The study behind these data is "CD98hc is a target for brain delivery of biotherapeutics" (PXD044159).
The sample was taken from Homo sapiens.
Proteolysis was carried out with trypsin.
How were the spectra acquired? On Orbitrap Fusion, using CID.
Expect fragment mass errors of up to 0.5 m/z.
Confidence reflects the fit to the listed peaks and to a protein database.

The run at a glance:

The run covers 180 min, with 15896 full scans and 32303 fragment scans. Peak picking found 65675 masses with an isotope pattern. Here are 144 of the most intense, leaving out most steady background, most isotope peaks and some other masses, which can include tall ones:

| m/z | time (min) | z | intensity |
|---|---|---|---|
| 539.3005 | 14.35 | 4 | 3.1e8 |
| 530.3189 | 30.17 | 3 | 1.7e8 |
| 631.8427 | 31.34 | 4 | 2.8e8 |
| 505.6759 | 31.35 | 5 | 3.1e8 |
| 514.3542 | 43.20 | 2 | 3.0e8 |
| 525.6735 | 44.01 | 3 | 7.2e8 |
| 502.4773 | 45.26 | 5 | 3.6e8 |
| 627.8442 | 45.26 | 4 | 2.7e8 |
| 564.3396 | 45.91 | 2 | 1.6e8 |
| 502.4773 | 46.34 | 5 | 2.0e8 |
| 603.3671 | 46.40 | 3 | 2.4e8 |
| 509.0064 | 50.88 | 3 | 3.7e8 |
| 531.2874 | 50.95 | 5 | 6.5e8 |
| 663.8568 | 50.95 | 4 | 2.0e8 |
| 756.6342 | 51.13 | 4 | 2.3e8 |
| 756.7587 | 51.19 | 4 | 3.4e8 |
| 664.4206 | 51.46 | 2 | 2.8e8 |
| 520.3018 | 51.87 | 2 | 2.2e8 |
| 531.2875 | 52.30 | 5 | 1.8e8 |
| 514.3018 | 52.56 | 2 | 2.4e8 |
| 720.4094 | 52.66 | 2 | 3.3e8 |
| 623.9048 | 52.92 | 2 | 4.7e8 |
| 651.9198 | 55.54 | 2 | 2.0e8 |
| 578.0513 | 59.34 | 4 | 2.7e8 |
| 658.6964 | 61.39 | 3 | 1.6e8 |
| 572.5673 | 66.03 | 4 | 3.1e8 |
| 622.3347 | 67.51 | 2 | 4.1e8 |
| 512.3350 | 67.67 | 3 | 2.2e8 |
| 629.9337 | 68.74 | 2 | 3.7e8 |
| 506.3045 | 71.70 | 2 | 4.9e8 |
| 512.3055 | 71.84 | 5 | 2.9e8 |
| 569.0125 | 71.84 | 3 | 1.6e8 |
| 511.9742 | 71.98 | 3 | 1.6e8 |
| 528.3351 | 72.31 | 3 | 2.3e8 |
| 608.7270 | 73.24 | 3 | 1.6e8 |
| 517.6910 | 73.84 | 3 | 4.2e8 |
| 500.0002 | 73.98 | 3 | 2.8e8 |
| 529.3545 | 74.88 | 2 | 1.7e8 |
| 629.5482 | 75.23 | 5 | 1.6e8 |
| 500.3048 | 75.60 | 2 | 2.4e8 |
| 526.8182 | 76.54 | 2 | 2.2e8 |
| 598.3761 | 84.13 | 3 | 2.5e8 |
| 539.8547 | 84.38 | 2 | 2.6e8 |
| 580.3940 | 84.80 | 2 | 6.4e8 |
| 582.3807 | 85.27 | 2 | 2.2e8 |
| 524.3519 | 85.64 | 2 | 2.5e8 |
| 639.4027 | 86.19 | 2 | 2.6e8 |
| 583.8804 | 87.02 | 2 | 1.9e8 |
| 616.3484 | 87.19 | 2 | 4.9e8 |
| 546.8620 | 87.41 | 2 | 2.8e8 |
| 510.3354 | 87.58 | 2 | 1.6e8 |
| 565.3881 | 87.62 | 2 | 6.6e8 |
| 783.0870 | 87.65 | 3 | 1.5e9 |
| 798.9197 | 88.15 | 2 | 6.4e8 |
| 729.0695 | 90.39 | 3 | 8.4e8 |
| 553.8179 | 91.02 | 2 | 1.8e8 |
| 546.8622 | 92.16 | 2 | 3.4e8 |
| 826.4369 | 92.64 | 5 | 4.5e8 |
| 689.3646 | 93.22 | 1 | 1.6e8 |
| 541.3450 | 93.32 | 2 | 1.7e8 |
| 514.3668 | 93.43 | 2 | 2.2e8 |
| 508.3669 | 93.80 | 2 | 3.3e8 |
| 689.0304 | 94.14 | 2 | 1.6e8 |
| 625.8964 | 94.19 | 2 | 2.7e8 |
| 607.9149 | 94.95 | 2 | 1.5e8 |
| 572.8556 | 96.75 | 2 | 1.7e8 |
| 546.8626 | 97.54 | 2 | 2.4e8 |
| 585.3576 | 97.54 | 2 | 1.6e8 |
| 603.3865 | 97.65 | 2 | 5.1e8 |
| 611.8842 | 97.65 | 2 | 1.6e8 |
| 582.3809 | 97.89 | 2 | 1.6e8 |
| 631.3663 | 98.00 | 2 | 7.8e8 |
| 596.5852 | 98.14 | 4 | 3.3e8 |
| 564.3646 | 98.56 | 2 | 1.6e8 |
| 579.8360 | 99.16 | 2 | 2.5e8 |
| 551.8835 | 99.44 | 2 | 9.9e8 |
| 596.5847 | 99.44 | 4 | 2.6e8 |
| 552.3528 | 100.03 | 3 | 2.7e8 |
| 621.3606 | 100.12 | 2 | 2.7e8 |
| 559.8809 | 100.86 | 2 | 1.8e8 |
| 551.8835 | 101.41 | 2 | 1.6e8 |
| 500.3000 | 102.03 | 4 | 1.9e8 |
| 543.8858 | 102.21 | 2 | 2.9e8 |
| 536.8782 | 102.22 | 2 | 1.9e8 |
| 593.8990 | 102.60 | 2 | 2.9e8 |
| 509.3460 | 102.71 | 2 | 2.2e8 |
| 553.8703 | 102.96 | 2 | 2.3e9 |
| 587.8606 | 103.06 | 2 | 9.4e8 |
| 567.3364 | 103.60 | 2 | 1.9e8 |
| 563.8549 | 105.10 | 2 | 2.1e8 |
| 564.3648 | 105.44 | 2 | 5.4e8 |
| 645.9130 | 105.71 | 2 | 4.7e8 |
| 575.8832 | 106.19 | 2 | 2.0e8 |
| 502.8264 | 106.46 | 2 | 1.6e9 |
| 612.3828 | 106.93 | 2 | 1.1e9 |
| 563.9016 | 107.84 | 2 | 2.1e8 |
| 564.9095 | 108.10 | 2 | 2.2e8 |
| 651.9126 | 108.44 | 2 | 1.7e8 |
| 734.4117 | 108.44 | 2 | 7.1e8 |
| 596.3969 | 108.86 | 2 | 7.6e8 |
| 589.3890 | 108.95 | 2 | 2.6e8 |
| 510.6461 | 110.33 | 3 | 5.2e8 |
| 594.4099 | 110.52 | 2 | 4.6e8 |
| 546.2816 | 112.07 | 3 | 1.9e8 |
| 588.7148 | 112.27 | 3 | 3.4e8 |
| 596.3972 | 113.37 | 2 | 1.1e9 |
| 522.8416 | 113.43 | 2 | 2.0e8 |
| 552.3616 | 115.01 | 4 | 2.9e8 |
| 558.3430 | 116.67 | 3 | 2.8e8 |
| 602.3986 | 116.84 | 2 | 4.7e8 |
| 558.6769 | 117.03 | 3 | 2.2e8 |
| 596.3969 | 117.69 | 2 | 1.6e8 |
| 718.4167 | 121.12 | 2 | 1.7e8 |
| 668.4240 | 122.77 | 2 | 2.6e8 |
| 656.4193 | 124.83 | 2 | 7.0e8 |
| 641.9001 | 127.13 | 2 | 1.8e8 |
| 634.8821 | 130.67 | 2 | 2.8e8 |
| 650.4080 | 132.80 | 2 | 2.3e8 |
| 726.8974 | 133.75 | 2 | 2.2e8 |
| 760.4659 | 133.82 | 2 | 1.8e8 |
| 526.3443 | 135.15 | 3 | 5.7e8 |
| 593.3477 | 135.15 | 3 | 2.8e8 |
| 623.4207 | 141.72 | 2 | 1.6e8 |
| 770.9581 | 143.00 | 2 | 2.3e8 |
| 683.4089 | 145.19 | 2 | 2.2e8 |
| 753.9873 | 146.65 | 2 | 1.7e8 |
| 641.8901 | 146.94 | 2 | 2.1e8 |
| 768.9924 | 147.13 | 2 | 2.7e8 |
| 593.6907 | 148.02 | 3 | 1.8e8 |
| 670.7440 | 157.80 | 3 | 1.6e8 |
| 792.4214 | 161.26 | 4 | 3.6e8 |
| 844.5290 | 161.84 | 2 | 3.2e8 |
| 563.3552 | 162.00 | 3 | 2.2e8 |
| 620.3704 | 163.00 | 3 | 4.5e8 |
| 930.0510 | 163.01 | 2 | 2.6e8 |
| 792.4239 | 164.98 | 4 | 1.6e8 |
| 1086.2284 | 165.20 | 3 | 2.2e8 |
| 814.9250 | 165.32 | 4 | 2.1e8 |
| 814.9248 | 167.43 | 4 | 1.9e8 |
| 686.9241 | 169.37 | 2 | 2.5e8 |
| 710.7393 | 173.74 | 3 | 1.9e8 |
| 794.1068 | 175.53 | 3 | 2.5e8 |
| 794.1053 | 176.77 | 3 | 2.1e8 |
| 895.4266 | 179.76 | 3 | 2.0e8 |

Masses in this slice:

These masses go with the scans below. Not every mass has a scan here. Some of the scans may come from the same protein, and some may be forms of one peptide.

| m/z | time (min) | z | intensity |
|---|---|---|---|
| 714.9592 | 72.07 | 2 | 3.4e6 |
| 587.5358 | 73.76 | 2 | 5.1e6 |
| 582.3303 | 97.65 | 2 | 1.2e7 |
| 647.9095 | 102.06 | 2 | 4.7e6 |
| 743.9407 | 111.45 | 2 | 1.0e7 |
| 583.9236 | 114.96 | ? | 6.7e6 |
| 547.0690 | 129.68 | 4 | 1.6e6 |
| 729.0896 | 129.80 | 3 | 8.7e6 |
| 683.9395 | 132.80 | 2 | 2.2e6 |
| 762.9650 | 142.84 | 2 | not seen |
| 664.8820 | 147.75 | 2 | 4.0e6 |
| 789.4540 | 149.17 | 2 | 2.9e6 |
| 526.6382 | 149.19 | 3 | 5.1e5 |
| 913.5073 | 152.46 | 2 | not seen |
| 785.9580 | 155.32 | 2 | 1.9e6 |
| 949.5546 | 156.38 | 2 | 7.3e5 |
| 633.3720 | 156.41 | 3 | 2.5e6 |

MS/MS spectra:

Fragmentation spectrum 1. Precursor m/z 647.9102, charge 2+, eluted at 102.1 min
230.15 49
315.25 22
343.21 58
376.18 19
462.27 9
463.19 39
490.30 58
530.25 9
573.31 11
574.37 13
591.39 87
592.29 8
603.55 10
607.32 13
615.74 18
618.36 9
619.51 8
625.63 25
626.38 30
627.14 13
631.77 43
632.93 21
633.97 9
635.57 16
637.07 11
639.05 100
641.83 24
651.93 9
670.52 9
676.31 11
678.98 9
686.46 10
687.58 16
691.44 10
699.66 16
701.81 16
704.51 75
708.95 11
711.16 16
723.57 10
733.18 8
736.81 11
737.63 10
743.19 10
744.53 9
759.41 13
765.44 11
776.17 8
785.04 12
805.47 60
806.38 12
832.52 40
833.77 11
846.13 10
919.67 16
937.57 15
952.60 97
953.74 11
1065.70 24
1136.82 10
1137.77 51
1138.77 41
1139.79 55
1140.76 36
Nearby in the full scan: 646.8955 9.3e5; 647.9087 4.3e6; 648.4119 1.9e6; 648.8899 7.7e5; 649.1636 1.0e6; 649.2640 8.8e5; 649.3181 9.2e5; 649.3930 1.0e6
Call: [+229.1629]-LFTIQSK[+229.1629]
Conf.: 99%
Annotation: 376.18 y1+, 463.19 y2+, 704.51 y4+, 805.47 y5+, 952.60 y6+, 343.21 b1+, 490.30 b2+, 832.52 b5+, 919.67 b6+, 315.25 a1+, 462.27 a2+, 573.31 b3-H2O+ or y3-H2O+, 574.37 y3-NH3+ or b3-NH3+, 591.39 y3+ or b3+, 686.46 b4-H2O+ or y4-H2O+, 639.05 prec-H2O++, 806.38 y5+ iso1, 953.74 y6+ iso1

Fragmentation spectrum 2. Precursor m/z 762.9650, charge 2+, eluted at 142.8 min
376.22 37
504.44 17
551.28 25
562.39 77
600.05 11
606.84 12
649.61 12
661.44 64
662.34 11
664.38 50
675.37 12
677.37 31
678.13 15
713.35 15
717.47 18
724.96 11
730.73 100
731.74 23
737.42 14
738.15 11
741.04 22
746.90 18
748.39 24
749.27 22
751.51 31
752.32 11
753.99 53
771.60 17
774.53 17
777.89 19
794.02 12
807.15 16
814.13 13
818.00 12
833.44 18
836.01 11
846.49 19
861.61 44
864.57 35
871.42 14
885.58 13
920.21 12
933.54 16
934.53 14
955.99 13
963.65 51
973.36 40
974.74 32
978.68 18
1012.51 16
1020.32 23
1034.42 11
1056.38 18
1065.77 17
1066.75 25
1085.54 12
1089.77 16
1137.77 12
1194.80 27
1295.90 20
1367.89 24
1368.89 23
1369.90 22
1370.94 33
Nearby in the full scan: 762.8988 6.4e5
Call: [+229.1629]-TGYLSIVWK[+229.1629]
Conf.: 99%
Annotation: 376.22 y1+, 562.39 y2+, 661.44 y3+, 774.53 y4+, 861.61 y5+, 974.74 y6+, 1137.77 y7+, 1194.80 y8+, 551.28 b3+, 664.38 b4+, 751.51 b5+, 864.57 b6+, 963.65 b7+, 846.49 b6-H2O+, 753.99 prec-H2O++, 662.34 y3+ iso1, 752.32 b5+ iso1

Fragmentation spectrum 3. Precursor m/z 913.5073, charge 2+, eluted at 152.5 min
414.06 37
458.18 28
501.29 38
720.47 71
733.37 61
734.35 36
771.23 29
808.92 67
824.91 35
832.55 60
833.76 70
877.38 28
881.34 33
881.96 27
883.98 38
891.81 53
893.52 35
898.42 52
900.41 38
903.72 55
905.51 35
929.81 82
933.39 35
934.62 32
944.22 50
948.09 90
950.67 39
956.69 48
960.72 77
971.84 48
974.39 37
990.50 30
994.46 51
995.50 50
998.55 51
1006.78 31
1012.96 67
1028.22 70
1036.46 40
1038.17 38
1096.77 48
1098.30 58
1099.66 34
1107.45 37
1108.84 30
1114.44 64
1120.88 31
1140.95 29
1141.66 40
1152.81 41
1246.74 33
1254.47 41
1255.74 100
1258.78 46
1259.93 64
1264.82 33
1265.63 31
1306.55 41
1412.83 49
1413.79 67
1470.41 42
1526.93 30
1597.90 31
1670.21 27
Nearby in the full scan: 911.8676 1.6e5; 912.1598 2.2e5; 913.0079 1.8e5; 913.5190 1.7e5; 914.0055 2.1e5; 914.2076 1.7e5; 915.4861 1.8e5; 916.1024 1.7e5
Call: [+229.1629]-ALSAFLTC[+57.0215]GNWK[+229.1629]
Conf.: 90%
Annotation: 733.37 y4+, 893.52 y5+, 994.46 y6+, 1107.45 y7+, 1254.47 y8+, 1412.83 y10+, 501.29 b3+, 832.55 b6+, 933.39 b7+, 1264.82 b10+, 734.35 y4+ iso1, 1265.63 b10+ iso1

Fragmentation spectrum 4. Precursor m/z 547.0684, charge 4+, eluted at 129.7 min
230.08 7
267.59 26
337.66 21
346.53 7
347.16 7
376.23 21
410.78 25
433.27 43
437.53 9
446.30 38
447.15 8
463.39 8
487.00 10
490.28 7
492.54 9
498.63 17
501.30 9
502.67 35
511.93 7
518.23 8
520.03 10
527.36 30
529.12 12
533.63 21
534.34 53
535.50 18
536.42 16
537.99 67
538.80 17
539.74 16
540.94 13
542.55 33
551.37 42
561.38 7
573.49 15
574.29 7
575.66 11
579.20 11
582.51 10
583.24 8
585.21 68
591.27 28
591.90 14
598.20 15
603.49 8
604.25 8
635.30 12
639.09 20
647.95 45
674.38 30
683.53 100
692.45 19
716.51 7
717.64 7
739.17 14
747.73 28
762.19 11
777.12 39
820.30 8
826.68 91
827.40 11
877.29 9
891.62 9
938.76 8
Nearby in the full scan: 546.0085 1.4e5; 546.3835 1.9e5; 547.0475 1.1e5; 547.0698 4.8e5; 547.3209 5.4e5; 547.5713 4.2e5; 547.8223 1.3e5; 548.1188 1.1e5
Call: [+229.1629]-LTTFQALQHPWVTGK[+229.1629]
Conf.: 99%
Annotation: 376.23 y1+, 433.27 y2+, 534.34 y3+, 591.27 y8++, 647.95 y9++, 683.53 y10++, 747.73 y11++, 692.45 b4+, 891.62 b6+, 502.67 b7++, 635.30 b9++, 777.12 b11++, 826.68 b12++, 877.29 b13++, 518.23 y7-H2O++, 527.36 y7++ or b3-H2O+, 674.38 b4-H2O+ or y10-H2O++, 542.55 prec-H2O++++, 535.50 y3+ iso1

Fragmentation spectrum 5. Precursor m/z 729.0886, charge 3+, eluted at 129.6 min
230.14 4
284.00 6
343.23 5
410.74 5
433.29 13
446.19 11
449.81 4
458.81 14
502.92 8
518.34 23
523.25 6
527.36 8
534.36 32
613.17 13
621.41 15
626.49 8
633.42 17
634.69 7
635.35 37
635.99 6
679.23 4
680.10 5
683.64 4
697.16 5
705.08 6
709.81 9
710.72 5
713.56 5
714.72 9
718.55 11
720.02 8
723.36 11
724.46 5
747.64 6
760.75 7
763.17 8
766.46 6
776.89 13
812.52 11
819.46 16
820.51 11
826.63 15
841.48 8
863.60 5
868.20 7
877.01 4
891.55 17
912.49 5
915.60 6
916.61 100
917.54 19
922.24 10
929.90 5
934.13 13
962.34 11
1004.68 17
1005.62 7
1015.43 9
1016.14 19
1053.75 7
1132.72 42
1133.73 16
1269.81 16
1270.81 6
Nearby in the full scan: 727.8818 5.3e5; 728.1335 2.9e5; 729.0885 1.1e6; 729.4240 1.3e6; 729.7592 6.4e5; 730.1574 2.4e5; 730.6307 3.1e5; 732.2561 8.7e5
Same neutral mass as scan 4, in a different charge state and at about the same time. The peaks in common include scan 4's b9++, b11++, b12++, b13++, y2+, y3+, y10++ and y11++.
Call: [+229.1629]-LTTFQALQHPWVTGK[+229.1629]
Conf.: 99%
Annotation: 433.29 y2+, 534.36 y3+, 633.42 y4+, 819.46 y5+, 916.61 y6+, 458.81 y6++, 1053.75 y7+, 683.64 y10++, 747.64 y11++, 922.24 y14++, 343.23 b1+, 891.55 b6+, 1004.68 b7+, 502.92 b7++, 1132.72 b8+, 1269.81 b9+, 635.35 b9++, 776.89 b11++, 826.63 b12++, 877.01 b13++, 518.34 y7-H2O++, 626.49 b9-H2O++, 868.20 b13-H2O++, 527.36 y7++ or b3-H2O+, 723.36 prec-H2O+++, 917.54 y6+ iso1, 1005.62 b7+ iso1, 1133.73 b8+ iso1, 1270.81 b9+ iso1

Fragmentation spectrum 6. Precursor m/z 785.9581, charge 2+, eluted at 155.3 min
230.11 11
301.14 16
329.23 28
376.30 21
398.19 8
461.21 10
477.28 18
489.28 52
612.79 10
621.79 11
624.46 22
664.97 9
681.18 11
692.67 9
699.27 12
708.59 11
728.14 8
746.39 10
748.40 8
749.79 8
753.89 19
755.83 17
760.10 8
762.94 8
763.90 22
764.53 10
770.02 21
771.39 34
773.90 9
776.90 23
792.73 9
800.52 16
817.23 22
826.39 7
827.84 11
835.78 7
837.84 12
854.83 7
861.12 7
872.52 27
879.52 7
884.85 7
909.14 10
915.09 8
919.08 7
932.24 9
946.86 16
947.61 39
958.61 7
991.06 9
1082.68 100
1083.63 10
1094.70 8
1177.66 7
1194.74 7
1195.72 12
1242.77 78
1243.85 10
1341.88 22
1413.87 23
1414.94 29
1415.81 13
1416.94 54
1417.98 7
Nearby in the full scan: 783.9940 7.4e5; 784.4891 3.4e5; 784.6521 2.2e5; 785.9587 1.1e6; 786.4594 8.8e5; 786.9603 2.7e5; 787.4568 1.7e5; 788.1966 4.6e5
Call: [+229.1629]-VC[+57.0215]PLTFFTK[+229.1629]
Conf.: 99%
Annotation: 376.30 y1+, 477.28 y2+, 624.46 y3+, 771.39 y4+, 872.52 y5+, 1082.68 y7+, 1242.77 y8+, 621.79 y8++, 329.23 b1+, 489.28 b2+, 800.52 b5+, 947.61 b6+, 1094.70 b7+, 1195.72 b8+, 1177.66 b8-H2O+, 301.14 a1+, 461.21 a2+, 776.90 prec-H2O++, 1083.63 y7+ iso1, 1243.85 y8+ iso1

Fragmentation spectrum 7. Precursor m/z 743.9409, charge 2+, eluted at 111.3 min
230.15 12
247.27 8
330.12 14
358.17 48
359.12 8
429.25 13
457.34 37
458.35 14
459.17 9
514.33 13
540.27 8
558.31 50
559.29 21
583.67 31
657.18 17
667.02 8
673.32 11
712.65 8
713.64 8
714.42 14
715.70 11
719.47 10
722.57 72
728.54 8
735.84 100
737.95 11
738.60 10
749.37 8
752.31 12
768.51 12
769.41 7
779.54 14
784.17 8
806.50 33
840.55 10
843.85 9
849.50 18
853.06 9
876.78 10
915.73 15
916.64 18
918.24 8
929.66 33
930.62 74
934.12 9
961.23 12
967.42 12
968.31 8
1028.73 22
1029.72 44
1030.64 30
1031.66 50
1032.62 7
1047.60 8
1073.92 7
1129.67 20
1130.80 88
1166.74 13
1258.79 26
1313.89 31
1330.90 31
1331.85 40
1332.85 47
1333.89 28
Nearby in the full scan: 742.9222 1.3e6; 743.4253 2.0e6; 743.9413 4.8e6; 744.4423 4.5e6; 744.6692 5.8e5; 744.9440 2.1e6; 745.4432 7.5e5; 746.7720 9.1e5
Call: [+229.1629]-QVTPLFIHFR
Conf.: 99%
Annotation: 719.47 y5+, 929.66 y7+, 1129.67 y9+, 358.17 b1+, 457.34 b2+, 558.31 b3+, 768.51 b5+, 915.73 b6+, 1028.73 b7+, 583.67 b8++, 657.18 b9++, 540.27 b3-H2O+, 330.12 a1+, 429.25 a2+, 735.84 prec-NH3++, 359.12 b1+ iso1, 458.35 b2+ iso1, 559.29 b3+ iso1, 769.41 b5+ iso1

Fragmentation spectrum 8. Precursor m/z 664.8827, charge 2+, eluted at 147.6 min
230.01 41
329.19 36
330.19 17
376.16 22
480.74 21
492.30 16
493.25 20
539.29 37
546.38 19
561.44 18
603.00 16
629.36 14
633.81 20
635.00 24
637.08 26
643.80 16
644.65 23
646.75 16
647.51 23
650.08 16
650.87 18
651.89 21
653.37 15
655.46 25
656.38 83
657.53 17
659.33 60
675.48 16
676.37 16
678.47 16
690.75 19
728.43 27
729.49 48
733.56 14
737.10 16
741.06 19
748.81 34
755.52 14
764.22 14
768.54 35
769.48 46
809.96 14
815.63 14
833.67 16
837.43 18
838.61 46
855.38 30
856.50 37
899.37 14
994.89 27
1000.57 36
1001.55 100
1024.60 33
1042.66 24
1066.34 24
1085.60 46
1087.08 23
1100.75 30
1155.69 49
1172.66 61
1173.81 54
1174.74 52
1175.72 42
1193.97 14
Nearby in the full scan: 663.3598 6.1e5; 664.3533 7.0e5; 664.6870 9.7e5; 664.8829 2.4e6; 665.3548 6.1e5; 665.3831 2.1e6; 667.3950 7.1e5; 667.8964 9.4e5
Call: [+229.1629]-VYYLSWLR
Conf.: 90%
Annotation: 561.44 y4+, 837.43 y6+, 1000.57 y7+, 329.19 b1+, 492.30 b2+, 655.46 b3+, 768.54 b4+, 855.38 b5+

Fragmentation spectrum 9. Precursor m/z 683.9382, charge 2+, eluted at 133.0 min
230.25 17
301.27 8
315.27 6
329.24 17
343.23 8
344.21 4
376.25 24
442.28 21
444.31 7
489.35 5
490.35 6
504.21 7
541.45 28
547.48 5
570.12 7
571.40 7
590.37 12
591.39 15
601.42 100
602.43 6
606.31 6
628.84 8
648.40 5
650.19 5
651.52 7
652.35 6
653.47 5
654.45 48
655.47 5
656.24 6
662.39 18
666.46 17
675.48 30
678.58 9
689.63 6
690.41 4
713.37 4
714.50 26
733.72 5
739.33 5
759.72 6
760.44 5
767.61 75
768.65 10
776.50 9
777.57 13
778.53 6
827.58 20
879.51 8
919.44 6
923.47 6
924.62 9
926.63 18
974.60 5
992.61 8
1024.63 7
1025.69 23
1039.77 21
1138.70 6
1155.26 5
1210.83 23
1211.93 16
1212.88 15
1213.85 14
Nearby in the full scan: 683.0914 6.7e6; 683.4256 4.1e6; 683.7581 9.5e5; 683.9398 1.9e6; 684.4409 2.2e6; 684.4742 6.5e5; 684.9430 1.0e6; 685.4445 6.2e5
Call: [+229.1629]-LTFSVTLK[+229.1629]
Conf.: 90%
Annotation: 376.25 y1+, 489.35 y2+, 590.37 y3+, 776.50 y5+, 923.47 y6+, 1024.63 y7+, 343.23 b1+, 444.31 b2+, 591.39 b3+, 777.57 b5+, 315.27 a1+, 778.53 b5+ iso1

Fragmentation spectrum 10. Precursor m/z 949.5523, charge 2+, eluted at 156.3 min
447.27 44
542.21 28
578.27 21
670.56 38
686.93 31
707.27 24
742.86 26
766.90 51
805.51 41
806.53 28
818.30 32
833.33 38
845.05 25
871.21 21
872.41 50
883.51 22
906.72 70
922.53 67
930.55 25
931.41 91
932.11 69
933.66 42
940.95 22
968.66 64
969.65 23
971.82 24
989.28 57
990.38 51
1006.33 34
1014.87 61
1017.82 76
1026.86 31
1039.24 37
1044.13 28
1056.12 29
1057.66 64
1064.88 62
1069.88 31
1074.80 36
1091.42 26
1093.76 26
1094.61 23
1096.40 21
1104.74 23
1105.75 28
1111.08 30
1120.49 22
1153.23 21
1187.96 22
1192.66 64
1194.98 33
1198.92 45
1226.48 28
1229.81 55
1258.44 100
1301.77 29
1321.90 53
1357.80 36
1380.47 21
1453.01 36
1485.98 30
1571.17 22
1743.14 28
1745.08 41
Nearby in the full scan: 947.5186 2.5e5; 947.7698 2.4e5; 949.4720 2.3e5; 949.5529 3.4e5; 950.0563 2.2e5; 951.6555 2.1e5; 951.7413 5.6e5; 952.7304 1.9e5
Call: [+229.1629]-ALQQFLYVQMAK[+229.1629]
Conf.: 90%
Annotation: 447.27 y2+, 578.27 y3+, 805.51 y5+, 968.66 y6+, 742.86 y10++, 542.21 b3+, 670.56 b4+, 930.55 b6+, 1093.76 b7+, 1192.66 b8+, 969.65 y6+ iso1

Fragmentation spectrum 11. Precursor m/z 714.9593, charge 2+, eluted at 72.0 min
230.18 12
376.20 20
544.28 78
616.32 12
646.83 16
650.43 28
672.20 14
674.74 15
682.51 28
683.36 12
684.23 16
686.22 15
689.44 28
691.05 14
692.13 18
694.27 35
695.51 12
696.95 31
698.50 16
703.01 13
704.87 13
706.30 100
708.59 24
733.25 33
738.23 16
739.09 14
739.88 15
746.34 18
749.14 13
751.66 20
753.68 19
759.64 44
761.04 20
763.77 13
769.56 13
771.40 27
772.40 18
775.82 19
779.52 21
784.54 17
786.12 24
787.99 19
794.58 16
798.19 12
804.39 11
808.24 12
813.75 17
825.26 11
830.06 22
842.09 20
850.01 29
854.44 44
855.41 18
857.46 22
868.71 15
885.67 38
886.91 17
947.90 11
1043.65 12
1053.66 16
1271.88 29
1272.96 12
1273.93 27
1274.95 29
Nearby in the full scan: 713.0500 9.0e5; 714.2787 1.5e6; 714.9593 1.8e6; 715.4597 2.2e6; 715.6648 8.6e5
Call: [+229.1629]-RVMGLVPAK[+229.1629]
Conf.: 45%
Annotation: 376.20 y1+, 544.28 y3+, 1043.65 y8+, 616.32 b3+, 885.67 b6+, 1053.66 b8+, 706.30 prec-H2O++

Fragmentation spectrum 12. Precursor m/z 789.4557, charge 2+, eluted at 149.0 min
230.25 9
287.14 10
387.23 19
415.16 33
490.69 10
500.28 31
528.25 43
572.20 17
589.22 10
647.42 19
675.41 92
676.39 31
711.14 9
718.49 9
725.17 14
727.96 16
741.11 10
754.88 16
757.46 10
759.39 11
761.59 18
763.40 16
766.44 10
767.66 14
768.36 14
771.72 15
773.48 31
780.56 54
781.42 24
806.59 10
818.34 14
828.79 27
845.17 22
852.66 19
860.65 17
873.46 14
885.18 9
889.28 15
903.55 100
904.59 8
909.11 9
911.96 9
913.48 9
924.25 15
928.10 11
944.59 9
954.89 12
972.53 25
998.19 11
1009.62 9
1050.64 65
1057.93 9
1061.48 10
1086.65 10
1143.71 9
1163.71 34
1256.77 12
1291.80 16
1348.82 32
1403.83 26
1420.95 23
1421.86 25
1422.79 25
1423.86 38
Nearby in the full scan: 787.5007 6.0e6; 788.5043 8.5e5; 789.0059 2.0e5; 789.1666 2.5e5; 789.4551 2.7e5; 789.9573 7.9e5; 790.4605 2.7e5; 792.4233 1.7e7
Call: [+229.1629]-GQIFPTVNGLFR
Conf.: 99%
Annotation: 806.59 y7+, 903.55 y8+, 1050.64 y9+, 1163.71 y10+, 1291.80 y11+, 287.14 b1+, 415.16 b2+, 528.25 b3+, 675.41 b4+, 873.46 b6+, 972.53 b7+, 1086.65 b8+, 1143.71 b9+, 1256.77 b10+, 1403.83 b11+, 387.23 a2+, 500.28 a3+, 647.42 a4+, 944.59 a7+, 780.56 prec-H2O++, 676.39 b4+ iso1, 904.59 y8+ iso1

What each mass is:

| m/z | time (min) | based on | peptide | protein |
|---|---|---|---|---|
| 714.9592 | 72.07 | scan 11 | [+229.1629]-RVMGLVPAK[+229.1629] (only a guess) | FASN, if the peptide is right |
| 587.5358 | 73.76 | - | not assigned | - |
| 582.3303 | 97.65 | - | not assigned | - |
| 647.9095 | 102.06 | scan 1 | [+229.1629]-LFTIQSK[+229.1629] | SPTBN1 (or a close relative) |
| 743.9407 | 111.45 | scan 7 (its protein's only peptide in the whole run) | [+229.1629]-QVTPLFIHFR | ANPEP (rests on one peptide) |
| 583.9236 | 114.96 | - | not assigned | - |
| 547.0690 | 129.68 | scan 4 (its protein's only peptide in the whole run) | [+229.1629]-LTTFQALQHPWVTGK[+229.1629] | CAMK4 (rests on one peptide) |
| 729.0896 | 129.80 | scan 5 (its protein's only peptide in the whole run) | [+229.1629]-LTTFQALQHPWVTGK[+229.1629] | CAMK4 (rests on one peptide) |
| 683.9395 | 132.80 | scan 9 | [+229.1629]-LTFSVTLK[+229.1629] | ITGA2 |
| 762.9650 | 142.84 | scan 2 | [+229.1629]-TGYLSIVWK[+229.1629] | FASN |
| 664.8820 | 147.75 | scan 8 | [+229.1629]-VYYLSWLR | MINK1 (or a close relative) |
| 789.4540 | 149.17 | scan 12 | [+229.1629]-GQIFPTVNGLFR | SUPT6H |
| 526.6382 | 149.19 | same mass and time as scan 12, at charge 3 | [+229.1629]-GQIFPTVNGLFR | SUPT6H |
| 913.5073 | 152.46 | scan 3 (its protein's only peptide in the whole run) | [+229.1629]-ALSAFLTC[+57.0215]GNWK[+229.1629] | ELP1 (rests on one peptide) |
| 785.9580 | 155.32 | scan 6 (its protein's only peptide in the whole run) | [+229.1629]-VC[+57.0215]PLTFFTK[+229.1629] | ZNF362 (rests on one peptide) |
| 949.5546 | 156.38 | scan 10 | [+229.1629]-ALQQFLYVQMAK[+229.1629] | SUPT6H |
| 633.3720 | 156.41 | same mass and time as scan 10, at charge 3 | [+229.1629]-ALQQFLYVQMAK[+229.1629] | SUPT6H |

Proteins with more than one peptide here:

- Scans 10 and 12: 2 peptides of Transcription elongation factor SPT6 (SUPT6H, Q7KZ85). These scans cover residues 716-727 and 1498-1509 of its 1726 residues.